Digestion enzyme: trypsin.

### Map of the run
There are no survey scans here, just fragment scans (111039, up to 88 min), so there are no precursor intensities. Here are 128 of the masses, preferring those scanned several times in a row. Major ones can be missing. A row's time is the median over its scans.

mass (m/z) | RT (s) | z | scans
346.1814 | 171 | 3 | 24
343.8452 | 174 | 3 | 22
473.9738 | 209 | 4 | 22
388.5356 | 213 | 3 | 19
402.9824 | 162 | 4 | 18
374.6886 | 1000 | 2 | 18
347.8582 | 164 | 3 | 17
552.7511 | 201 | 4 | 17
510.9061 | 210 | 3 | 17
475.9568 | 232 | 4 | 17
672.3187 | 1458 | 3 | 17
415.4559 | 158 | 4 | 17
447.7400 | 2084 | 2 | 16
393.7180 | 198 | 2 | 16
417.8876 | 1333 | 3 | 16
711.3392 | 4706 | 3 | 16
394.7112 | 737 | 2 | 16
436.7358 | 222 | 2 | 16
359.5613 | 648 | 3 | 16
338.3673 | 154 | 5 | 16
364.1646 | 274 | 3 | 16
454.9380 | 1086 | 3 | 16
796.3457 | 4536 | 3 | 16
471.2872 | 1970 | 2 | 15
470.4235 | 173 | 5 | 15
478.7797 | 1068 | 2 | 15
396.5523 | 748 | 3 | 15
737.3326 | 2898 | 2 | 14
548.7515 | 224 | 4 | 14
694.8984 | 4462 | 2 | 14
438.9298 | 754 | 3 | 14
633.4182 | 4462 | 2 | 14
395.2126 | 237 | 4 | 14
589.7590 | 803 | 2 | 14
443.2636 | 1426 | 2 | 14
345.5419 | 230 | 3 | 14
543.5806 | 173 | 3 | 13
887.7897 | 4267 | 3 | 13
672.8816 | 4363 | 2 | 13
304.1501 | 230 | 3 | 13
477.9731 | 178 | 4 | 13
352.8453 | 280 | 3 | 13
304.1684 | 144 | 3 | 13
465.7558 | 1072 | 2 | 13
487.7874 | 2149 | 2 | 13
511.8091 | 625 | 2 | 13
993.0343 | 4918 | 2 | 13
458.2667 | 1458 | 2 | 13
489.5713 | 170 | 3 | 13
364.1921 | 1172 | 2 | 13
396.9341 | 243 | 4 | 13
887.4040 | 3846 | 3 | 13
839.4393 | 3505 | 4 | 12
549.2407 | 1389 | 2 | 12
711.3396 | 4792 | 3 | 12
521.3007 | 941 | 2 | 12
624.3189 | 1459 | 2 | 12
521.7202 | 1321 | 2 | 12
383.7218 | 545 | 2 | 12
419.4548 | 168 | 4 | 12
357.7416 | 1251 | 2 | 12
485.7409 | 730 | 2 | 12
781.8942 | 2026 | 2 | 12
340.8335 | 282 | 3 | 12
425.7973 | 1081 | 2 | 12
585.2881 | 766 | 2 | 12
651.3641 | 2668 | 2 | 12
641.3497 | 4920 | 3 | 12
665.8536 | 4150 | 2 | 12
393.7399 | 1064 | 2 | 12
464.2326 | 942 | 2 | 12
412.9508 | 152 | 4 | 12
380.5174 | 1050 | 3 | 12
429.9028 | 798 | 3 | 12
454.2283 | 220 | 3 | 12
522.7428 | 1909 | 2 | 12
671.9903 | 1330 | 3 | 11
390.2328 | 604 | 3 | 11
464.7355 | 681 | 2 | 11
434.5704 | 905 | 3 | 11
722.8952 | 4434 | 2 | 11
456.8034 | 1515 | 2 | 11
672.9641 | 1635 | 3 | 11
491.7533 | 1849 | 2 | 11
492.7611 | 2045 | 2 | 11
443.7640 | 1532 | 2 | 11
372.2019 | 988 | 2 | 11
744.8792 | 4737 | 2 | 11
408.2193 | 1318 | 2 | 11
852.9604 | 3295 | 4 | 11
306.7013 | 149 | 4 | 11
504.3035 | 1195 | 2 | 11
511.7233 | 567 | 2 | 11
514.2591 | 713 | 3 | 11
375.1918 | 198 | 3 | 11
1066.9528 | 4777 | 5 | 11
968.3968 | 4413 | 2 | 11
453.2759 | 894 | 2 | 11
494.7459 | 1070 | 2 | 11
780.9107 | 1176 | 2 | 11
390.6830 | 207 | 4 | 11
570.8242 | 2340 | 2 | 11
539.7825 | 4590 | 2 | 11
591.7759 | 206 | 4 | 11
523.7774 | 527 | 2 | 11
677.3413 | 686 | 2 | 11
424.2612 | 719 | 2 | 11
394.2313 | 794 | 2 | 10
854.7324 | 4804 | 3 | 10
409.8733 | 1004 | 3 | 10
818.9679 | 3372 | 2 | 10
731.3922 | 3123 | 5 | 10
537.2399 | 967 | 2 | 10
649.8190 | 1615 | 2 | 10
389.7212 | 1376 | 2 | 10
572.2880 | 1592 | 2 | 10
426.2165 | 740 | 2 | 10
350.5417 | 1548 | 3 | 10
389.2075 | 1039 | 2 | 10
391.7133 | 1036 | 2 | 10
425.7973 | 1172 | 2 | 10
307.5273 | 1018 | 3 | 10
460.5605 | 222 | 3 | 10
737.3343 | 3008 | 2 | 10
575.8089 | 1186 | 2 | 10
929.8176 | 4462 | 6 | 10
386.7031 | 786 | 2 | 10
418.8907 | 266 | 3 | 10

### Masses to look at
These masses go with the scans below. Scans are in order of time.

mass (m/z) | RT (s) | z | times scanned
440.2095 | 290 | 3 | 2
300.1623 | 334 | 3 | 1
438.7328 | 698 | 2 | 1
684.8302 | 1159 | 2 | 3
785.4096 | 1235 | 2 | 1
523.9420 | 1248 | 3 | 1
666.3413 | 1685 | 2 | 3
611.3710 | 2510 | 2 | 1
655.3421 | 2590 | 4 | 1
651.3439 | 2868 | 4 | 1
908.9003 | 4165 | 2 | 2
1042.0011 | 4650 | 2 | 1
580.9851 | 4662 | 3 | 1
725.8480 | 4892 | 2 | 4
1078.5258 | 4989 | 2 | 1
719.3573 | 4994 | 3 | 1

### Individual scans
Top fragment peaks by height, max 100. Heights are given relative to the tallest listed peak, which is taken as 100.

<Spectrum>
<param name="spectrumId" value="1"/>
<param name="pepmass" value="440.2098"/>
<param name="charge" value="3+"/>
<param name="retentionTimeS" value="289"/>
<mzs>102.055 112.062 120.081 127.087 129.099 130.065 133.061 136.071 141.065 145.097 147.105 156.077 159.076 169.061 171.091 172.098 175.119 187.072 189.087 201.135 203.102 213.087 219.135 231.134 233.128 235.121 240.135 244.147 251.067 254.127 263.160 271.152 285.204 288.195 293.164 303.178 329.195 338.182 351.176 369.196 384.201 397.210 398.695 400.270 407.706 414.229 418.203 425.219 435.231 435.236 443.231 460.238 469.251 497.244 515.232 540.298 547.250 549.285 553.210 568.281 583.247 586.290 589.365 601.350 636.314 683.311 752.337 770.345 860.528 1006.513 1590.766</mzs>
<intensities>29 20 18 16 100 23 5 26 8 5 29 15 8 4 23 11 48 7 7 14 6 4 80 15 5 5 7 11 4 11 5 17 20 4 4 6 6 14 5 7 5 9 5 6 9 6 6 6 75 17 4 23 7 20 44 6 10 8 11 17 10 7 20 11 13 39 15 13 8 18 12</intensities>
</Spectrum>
Peaks accounted for: y1 = 175.119, y2 = 338.182, y3 = 435.236, y4 = 549.285, y5 = 636.314, b2 = 271.152, b4 = 497.244, b5 = 568.281, b6 = 683.311, b7 = 770.345, y3-NH3 = 418.203, b2-NH3 = 254.127, b3-NH3 = 351.176, b7-H2O = 752.337, a4 = 469.251, immonium E = 102.055
Call: NRPEADSNPYR
P(correct): 0.99
Runners-up: none in contention

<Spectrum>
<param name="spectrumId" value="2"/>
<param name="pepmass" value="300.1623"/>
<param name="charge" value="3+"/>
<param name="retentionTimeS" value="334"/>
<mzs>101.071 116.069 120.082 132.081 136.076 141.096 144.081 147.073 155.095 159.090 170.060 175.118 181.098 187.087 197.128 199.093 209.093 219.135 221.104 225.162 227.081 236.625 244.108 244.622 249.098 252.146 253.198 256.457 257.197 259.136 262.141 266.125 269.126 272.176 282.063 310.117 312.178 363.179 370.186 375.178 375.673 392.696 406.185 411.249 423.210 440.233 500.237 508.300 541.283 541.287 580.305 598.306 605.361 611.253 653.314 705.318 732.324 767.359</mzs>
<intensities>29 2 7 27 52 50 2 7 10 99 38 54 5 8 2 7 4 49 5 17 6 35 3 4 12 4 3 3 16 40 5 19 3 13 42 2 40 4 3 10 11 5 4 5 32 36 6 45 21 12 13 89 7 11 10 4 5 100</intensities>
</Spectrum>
Peaks accounted for: y1 = 175.118, y2 = 312.178, y3 = 440.233, y4 = 541.283, y4³⁺ = 181.098, y5 = 598.306, y6²⁺ = 392.696, y3-NH3 = 423.210, y4-H2O²⁺ = 262.141, y6-NH3 = 767.359, a2 = 272.176, int WG = 244.108, int QH = 266.125, immonium Q = 101.071, immonium W = 159.090
Call: LWGTQHR picked at isotope +1
P(correct): 0.99
Runners-up: none in contention

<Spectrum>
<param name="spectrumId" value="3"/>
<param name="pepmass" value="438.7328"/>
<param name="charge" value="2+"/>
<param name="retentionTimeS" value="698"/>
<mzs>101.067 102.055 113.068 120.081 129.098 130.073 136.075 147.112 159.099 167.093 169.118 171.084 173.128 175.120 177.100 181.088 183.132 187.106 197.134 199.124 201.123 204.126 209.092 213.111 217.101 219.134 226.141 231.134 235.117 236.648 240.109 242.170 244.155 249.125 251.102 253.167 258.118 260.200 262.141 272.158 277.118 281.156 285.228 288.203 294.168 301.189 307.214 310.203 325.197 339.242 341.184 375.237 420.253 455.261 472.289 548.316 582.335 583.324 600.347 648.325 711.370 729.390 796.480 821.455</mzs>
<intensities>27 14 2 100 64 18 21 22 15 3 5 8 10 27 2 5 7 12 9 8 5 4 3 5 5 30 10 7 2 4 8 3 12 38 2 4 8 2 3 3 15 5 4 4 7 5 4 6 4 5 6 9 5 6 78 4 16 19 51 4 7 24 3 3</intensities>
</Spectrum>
Peaks accounted for: y1 = 175.120, y2 = 288.203, y3 = 375.237, y4 = 472.289, y4²⁺ = 236.648, y5 = 600.347, y6 = 729.390, b2 = 277.118, y4-NH3 = 455.261, y5-H2O = 582.335, y5-NH3 = 583.324, a2 = 249.125, int SL-CO = 173.128, int SL = 201.123, immonium E = 102.055, immonium F = 120.081
Call: FEQPSLR
P(correct): 0.99
Runners-up: none in contention

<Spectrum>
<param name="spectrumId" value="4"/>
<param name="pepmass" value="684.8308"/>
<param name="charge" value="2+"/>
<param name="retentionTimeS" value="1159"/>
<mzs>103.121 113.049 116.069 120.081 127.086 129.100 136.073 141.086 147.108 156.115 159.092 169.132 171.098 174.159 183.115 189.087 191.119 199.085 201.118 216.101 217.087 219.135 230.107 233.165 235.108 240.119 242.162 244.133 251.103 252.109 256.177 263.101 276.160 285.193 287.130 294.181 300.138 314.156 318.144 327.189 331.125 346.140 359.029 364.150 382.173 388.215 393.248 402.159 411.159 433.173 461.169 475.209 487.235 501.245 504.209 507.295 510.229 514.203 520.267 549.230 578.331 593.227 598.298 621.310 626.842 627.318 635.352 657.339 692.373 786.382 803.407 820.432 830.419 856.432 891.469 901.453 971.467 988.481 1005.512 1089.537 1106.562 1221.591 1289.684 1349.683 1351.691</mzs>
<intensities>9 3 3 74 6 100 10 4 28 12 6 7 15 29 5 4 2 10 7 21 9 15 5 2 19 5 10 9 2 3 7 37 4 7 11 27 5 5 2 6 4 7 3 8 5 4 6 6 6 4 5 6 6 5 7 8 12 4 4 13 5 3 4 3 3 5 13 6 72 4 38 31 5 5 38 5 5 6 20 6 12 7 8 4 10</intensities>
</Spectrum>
Peaks accounted for: y2 = 294.181, y3 = 393.248, y4 = 507.295, y5 = 578.331, y6 = 635.352, y7 = 692.373, y8 = 820.432, y9 = 891.469, y10 = 1005.512, y11 = 1106.562, y12 = 1221.591, b2 = 263.101, b3 = 364.150, b5 = 549.230, y8-NH3 = 803.407, y10-NH3 = 988.481, y11-NH3 = 1089.537, b3-H2O = 346.140, b4-NH3 = 461.169, a2 = 235.108, int DTN = 331.125, int DTNA = 402.159, immonium F = 120.081
Call: FDTNAQGGANVFK
P(correct): 0.99
Runners-up: none in contention

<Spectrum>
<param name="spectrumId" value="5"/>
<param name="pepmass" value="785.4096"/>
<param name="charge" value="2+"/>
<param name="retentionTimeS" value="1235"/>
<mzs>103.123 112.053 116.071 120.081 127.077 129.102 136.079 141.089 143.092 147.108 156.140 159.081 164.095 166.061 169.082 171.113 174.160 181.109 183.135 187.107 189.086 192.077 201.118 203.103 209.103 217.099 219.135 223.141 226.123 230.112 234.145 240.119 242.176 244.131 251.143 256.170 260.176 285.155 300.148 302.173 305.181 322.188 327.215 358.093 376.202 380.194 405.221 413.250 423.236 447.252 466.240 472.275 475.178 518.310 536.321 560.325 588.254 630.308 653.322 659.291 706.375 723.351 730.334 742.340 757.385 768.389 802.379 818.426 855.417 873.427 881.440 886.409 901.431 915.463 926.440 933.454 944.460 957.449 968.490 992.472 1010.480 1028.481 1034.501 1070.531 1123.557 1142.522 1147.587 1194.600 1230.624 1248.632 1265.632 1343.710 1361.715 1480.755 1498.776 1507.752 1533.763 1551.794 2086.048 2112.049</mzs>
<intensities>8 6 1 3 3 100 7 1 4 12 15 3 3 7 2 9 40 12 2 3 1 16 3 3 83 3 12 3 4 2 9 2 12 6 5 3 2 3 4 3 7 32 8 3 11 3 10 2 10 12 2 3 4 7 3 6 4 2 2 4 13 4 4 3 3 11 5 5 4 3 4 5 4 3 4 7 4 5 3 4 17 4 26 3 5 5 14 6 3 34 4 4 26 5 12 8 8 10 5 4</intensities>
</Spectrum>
Peaks accounted for: y2 = 234.145, y3 = 305.181, y5 = 447.252, y8 = 818.426, y9 = 933.454, y10 = 1034.501, y11 = 1147.587, y12 = 1248.632, y13 = 1361.715, y14 = 1498.776, b2 = 209.103, b3 = 322.188, b4 = 423.236, b5 = 536.321, b8 = 881.440, b9 = 1010.480, b10 = 1123.557, b11 = 1194.600, b12 = 1265.632, y1-H2O = 129.102, y12-H2O = 1230.624, y13-H2O = 1343.710, y14-H2O = 1480.755, b4-H2O = 405.221, b5-H2O = 518.310, b9-H2O = 992.472, a2 = 181.109, int AAS = 230.112
Call: AHLTITDEEIAAASK
P(correct): 0.99
Runners-up: none in contention

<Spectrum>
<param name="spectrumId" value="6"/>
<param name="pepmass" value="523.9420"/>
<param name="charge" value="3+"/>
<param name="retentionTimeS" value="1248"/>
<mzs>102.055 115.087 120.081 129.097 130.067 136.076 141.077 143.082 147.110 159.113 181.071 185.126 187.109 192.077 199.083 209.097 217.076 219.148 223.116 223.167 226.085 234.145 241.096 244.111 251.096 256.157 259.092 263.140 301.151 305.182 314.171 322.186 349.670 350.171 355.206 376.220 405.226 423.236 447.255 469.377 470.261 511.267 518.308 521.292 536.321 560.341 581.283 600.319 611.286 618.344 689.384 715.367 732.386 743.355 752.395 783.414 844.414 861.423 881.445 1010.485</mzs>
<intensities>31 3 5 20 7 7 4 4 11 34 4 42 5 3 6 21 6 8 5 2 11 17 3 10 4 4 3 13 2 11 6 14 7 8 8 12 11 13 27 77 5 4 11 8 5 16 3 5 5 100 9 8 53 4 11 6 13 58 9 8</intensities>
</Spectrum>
Same neutral mass as scan 5, in a different charge state and at about the same time. Shared peaks include that scan's b3, b4, b5, b8, b9, y2, y3 and y5.
Peaks accounted for: y2 = 234.145, y3 = 305.182, y4 = 376.220, y5 = 447.255, y6 = 560.341, y7 = 689.384, b3 = 322.186, b4 = 423.236, b5 = 536.321, b7 = 752.395, b8 = 881.445, b9 = 1010.485, b4-H2O = 405.226, b5-H2O = 518.308, int AAAS = 301.151, int EIA = 314.171, immonium E = 102.055
Call: AHLTITDEEIAAASK
P(correct): 0.99
Runners-up: none in contention

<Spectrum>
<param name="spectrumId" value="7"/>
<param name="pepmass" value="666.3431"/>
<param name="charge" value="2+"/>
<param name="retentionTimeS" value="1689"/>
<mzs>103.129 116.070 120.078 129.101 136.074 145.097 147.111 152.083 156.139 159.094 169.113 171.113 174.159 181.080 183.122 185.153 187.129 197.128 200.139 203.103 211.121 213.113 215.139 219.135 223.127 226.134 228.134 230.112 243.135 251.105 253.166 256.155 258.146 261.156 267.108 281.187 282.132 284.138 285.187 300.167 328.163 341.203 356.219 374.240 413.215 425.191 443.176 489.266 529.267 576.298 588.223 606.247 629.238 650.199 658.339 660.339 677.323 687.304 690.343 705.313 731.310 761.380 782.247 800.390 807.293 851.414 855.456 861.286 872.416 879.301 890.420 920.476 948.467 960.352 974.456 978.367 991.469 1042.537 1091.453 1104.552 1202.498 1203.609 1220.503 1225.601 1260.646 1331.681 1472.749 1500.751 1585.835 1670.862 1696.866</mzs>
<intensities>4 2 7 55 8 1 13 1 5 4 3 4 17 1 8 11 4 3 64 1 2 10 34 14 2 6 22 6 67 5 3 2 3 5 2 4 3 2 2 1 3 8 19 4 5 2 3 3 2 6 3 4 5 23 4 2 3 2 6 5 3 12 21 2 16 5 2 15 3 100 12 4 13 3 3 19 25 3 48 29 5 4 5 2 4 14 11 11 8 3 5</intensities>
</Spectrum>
Peaks accounted for: y1 = 147.111, y2 = 261.156, y3 = 374.240, y4 = 489.266, y5 = 576.298, y6 = 690.343, y7 = 761.380, y8 = 890.420, y9 = 991.469, y10 = 1104.552, b2 = 228.134, y1-H2O = 129.101, y8-H2O = 872.416, a2 = 200.139, p = 1331.681
Call: NILTEANSDLNK
P(correct): 0.99
Runners-up: none in contention

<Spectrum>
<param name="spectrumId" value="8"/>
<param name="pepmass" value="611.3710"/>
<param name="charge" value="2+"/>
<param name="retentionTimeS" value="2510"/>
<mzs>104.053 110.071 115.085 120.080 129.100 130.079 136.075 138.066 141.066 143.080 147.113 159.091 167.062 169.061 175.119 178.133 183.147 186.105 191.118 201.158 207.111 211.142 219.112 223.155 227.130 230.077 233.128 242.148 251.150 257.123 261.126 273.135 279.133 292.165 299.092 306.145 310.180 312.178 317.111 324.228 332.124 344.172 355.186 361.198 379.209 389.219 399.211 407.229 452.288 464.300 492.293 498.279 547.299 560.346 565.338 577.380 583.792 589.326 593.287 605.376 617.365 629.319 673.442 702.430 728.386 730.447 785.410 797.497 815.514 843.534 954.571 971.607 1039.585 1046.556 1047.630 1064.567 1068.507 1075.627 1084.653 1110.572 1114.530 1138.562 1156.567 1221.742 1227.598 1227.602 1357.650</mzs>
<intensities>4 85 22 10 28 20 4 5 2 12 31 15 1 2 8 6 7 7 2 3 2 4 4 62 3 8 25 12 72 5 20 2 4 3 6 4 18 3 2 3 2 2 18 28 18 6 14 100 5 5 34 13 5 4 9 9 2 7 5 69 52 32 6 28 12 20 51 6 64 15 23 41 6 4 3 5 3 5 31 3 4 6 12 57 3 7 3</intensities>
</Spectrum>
Peaks accounted for: y1 = 147.113, y2 = 310.180, y3 = 407.229, y5 = 617.365, y6 = 730.447, y7 = 843.534, b2 = 251.150, b3 = 379.209, b4 = 492.293, b5 = 605.376, b6 = 702.430, b7 = 815.514, b9 = 1075.627, y1-H2O = 129.100, y2-H2O = 292.165, y3-H2O = 389.219, y8-NH3 = 954.571, b3-H2O = 361.198, b7-H2O = 797.497, a2 = 223.155, a4 = 464.300, a5 = 577.380, a9 = 1047.630, p = 1221.742, int PY-CO = 233.128, int LQ = 242.148, int PY = 261.126, int ILP = 324.228, int QILP = 452.288, immonium H = 110.071, immonium Y = 136.075
Call: HLQILPLPYK
P(correct): 0.99
Runners-up: none in contention
Apparently also in the isolation window: AANDSFAANWGVMVSHR, 3+, precursor 611.62. Ions: b2 = 143.080, y1 = 175.119, b3 = 257.123, y2 = 312.178, y3 = 399.211, y4 = 498.279, y5 = 629.319, y6 = 728.386, y7 = 785.410, y10 = 1156.567, y11 = 1227.602

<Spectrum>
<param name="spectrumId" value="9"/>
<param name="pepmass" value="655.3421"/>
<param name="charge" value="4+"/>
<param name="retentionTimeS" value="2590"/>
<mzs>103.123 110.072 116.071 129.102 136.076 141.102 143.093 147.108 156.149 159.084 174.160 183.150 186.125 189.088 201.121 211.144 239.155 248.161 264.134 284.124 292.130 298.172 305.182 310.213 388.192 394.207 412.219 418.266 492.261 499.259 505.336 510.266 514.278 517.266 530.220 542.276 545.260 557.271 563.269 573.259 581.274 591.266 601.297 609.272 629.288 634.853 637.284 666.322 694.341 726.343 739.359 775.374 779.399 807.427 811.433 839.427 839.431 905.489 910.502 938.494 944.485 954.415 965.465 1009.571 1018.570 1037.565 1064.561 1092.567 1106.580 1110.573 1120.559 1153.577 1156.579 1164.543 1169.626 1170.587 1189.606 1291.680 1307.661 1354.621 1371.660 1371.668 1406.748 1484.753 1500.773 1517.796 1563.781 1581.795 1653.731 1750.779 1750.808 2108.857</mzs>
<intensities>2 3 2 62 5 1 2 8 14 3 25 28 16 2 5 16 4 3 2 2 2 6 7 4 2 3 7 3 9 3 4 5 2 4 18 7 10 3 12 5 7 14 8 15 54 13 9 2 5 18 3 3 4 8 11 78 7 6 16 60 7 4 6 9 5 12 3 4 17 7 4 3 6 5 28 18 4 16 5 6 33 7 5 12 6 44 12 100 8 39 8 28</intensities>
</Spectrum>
Peaks accounted for: y2 = 248.161, y3 = 305.182, y4 = 418.266, y6 = 694.341, y7 = 807.427, y8 = 944.485, y10 = 1170.587, y12 = 1371.660, y13 = 1484.753, y14 = 1581.795, b4 = 530.220, b5 = 629.288, b6 = 726.343, b7 = 839.427, b8 = 938.494, b9 = 1037.565, y1-H2O = 129.102, y2-NH3²⁺ = 116.071, y4-NH3²⁺ = 201.121, y10-CH4SO = 1106.580, y12-CH4SO = 1307.661, y12-NH3 = 1354.621, y14-CH4SO = 1517.796, y14-H2O = 1563.781, a5 = 601.297, a7 = 811.433, a8 = 910.502, a9 = 1009.571, int PL-CO = 183.150, int PL = 211.144, int VPL = 310.213, int PISN = 412.219, immonium H = 110.072
Call: REEDVPLVVPISNPEHLEM[Oxidation]IGTK
P(correct): 0.99
Runners-up: none in contention

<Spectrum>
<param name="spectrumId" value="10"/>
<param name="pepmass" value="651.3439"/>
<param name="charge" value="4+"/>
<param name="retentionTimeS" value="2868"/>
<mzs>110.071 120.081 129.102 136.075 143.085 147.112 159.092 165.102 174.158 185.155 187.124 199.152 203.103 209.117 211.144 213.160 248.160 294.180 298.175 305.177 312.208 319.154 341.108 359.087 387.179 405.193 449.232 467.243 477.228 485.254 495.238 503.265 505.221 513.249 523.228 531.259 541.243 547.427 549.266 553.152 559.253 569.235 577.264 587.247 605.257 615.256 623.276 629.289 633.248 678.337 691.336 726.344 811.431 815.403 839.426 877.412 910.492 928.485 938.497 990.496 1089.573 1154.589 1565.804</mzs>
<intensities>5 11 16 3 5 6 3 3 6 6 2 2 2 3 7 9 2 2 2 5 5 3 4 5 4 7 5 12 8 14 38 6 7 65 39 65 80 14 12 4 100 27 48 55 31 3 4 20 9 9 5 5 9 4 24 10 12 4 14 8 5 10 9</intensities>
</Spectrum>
Relative to scan 9, this peptide measures about 15.99 Da lighter. The peaks in common include that scan's b5, b6, b7, b8, y2 and y3. Moved by the same mass: that scan's y6 to 678.337, y8 to 928.485, y10 to 1154.589, y14 to 1565.804.
Peaks accounted for: y1 = 147.112, y2 = 248.160, y3 = 305.177, y6 = 678.337, y8 = 928.485, y10 = 1154.589, y14 = 1565.804, b5 = 629.289, b6 = 726.344, b7 = 839.426, b8 = 938.497, y1-H2O = 129.102, y8-H2O = 910.492, a7 = 811.431, immonium H = 110.071
Call: REEDVPLVVPISNPEHLEMIGTK
P(correct): 0.90
Runners-up: none in contention

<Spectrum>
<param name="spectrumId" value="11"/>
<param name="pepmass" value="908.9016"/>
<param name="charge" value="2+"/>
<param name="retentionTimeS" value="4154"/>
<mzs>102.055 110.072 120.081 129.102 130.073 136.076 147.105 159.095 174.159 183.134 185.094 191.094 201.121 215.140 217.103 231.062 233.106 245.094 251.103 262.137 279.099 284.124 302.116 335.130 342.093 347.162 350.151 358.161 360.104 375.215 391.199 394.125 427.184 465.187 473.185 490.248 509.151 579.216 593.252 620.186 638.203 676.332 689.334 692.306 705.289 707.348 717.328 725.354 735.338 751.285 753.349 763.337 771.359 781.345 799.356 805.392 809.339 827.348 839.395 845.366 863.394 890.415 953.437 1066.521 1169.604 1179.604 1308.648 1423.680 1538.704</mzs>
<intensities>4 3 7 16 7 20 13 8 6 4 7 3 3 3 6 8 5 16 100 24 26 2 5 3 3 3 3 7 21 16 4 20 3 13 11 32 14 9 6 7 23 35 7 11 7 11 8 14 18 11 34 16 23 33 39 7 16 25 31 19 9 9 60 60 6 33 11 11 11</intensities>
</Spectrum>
Peaks accounted for: y2 = 262.137, y4 = 490.248, y5 = 676.332, y6 = 839.395, y7 = 953.437, y8 = 1066.521, y9 = 1179.604, y10 = 1308.648, y11 = 1423.680, y12 = 1538.704, b2 = 279.099, b3 = 394.125, b4 = 509.151, b5 = 638.203, b6 = 751.285, y1-H2O = 129.102, b5-H2O = 620.186, a2 = 251.103, int DD = 231.062, int WD = 302.116, int DDE-H2O = 342.093, int YW = 350.151, int DEL = 358.161, int DDE = 360.104, int LNY = 391.199, int DDEL = 473.185, int NYWD = 579.216, immonium E = 102.055, immonium Y = 136.076, immonium W = 159.095
Call: DYDDELLNYWDIDK
P(correct): 0.99
Runners-up: none in contention

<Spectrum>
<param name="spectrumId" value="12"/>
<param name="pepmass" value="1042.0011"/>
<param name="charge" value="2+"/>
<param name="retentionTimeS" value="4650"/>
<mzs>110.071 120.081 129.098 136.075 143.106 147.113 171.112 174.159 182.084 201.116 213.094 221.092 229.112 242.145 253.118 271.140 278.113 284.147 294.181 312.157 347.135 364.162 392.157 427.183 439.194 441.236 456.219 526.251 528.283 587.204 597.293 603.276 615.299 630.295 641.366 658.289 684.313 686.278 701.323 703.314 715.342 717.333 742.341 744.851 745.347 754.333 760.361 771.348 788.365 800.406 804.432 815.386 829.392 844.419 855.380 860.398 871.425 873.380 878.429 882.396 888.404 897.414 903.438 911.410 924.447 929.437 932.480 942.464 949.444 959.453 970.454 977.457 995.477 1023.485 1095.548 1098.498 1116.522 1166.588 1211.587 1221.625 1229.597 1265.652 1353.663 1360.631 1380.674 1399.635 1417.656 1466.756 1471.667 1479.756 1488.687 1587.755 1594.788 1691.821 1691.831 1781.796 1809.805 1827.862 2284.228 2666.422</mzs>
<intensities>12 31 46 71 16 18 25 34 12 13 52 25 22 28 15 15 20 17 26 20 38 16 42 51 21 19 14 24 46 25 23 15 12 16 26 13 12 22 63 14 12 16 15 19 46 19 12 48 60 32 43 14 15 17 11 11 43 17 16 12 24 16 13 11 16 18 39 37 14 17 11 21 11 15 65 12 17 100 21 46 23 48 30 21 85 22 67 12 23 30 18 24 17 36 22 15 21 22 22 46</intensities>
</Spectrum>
Peaks accounted for: y1 = 147.113, y2 = 294.181, y4 = 528.283, y5 = 641.366, y6 = 804.432, y7 = 932.480, y8 = 1095.548, y9 = 1166.588, y10 = 1265.652, y11 = 1380.674, y12 = 1479.756, y13 = 1594.788, y14 = 1691.831, y15²⁺ = 903.438, b2 = 221.092, b3 = 278.113, b4 = 392.157, b7 = 703.314, b6-NH3 = 587.204, b7-NH3 = 686.278, a4 = 364.162, int PDV = 312.157, int PDVD = 427.183, int PDVDV = 526.251, immonium F = 120.081, immonium Y = 136.075
Call: YGGNPDVDVAYQYLSFFK
P(correct): 0.90
Runners-up: none in contention

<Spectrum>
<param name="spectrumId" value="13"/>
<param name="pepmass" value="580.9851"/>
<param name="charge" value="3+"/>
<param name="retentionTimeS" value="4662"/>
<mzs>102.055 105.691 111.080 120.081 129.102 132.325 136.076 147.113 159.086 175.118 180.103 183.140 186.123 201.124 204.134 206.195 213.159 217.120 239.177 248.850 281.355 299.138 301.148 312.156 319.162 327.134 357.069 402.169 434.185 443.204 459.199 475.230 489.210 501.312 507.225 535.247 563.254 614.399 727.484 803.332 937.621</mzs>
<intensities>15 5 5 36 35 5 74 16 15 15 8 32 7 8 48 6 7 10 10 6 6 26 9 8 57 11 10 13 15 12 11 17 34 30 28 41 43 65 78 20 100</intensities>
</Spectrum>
Peaks accounted for: y1 = 175.118, y4 = 501.312, y5 = 614.399, y6 = 727.484, y8 = 937.621, b2 = 327.134, b6 = 803.332, a2 = 299.138, int VL = 213.159, immonium Y = 136.076
Call: YYDTLM[Oxidation]PLLINVLR picked at isotope +1
P(correct): 0.90
Runners-up: none in contention

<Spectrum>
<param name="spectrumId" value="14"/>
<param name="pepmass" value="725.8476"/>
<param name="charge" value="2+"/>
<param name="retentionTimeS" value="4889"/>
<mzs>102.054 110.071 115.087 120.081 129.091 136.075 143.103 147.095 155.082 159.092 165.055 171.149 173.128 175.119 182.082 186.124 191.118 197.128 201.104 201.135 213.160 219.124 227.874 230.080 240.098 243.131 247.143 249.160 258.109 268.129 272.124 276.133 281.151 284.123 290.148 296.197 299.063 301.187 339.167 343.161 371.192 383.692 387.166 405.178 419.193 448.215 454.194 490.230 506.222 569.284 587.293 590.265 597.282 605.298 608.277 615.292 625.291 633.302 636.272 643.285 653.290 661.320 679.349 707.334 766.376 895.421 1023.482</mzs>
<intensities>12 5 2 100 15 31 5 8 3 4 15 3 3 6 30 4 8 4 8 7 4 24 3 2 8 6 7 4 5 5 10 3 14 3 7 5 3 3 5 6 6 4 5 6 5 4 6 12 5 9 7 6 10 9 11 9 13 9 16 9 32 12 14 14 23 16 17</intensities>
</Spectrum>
Peaks accounted for: y1 = 182.082, y2 = 281.151, b3 = 290.148, b4 = 419.193, b5 = 490.230, b6 = 653.290, b7 = 766.376, b8 = 895.421, b9 = 1023.482, b2-H2O = 201.104, a2 = 191.118, int EQ-H2O = 240.098, int FV = 247.143, int EQ = 258.109, int AAE = 272.124, int QF = 276.133, int AAEA = 343.161, int LEQ = 371.192, int EQF-H2O = 387.166, int EQF = 405.178, immonium E = 102.054, immonium F = 120.081, immonium Y = 136.075
Call: FAAEAYLEQFVY
P(correct): 0.99
Runners-up: none in contention

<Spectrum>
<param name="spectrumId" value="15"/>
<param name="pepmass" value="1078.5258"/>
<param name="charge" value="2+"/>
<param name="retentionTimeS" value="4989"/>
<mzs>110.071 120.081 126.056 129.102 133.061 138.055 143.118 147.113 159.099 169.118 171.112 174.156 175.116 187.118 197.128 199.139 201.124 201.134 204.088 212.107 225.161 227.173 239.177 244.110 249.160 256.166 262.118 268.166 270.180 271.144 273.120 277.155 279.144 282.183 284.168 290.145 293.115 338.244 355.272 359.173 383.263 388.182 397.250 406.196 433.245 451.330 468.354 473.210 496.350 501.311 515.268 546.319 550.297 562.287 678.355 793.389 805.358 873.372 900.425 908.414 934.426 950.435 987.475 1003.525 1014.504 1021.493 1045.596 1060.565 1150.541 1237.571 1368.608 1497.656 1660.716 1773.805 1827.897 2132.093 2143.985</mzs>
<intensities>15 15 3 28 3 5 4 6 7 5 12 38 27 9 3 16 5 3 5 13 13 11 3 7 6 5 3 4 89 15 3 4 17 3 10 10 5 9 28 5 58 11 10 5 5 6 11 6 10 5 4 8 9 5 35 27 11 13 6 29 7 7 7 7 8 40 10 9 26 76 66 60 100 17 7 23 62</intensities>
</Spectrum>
Peaks accounted for: y1 = 175.116, y2 = 290.145, y4 = 550.297, y5 = 678.355, y6 = 793.389, y7 = 908.414, y8 = 1021.493, y9 = 1150.541, y10 = 1237.571, y11 = 1368.608, y12 = 1497.656, y13 = 1660.716, y14 = 1773.805, b2 = 171.112, b3 = 270.180, b4 = 383.263, b5 = 496.350, y2-NH3 = 273.120, a2 = 143.118, a4 = 355.272, a5 = 468.354, int LI = 227.173, int IY-CO = 249.160, int IY = 277.155, int YE = 293.115, int IYE = 406.196, immonium F = 120.081
Call: LGVLIYEMSELDDQFIDR
P(correct): 0.90
Runners-up: none in contention

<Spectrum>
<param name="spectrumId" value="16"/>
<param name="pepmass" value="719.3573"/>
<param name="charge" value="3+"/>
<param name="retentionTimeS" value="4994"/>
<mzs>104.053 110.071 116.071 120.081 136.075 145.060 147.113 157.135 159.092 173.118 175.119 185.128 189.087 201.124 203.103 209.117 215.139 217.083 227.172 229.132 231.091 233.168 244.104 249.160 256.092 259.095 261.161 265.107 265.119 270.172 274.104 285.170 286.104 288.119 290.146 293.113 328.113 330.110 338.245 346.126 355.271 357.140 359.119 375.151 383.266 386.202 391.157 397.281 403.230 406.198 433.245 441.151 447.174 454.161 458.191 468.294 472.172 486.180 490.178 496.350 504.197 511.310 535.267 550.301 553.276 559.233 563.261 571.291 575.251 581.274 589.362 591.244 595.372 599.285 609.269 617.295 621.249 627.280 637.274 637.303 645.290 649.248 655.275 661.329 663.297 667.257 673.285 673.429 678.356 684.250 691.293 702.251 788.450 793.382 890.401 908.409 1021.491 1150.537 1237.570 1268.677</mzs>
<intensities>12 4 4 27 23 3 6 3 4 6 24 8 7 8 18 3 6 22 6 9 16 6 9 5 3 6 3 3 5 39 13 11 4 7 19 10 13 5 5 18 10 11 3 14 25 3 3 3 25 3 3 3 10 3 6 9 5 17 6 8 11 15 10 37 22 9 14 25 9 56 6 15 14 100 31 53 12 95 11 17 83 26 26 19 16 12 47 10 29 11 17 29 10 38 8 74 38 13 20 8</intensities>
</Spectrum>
Same neutral mass as scan 15, at another charge and at about the same time. Shared peaks include that scan's y2, y4, y5, y6, y7, y8, y9 and y10.
Peaks accounted for: y1 = 175.119, y2 = 290.146, y3 = 403.230, y4 = 550.301, y5 = 678.356, y6 = 793.382, y7 = 908.409, y8 = 1021.491, y9 = 1150.537, y10 = 1237.570, b4 = 383.266, b5 = 496.350, b7 = 788.450, y3-NH3 = 386.202, y5-NH3 = 661.329, y7-H2O = 890.401, a4 = 355.271, int DDQ = 359.119, int IYE = 406.198, immonium M = 104.053, immonium F = 120.081, immonium Y = 136.075
Call: LGVLIYEMSELDDQFIDR
P(correct): 0.99
Runners-up: none in contention

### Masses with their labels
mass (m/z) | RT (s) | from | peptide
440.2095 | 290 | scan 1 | NRPEADSNPYR
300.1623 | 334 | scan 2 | LWGTQHR picked at isotope +1
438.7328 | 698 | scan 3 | FEQPSLR
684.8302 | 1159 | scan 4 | FDTNAQGGANVFK
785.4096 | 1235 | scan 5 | AHLTITDEEIAAASK
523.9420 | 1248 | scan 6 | AHLTITDEEIAAASK
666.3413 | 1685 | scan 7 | NILTEANSDLNK
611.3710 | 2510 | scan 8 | HLQILPLPYK
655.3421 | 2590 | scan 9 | REEDVPLVVPISNPEHLEM[Oxidation]IGTK
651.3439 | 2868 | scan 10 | REEDVPLVVPISNPEHLEMIGTK
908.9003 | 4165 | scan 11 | DYDDELLNYWDIDK
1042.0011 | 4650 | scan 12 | YGGNPDVDVAYQYLSFFK
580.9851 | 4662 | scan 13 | YYDTLM[Oxidation]PLLINVLR picked at isotope +1
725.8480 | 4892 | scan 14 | FAAEAYLEQFVY
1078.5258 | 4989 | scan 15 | LGVLIYEMSELDDQFIDR
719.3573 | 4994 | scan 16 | LGVLIYEMSELDDQFIDR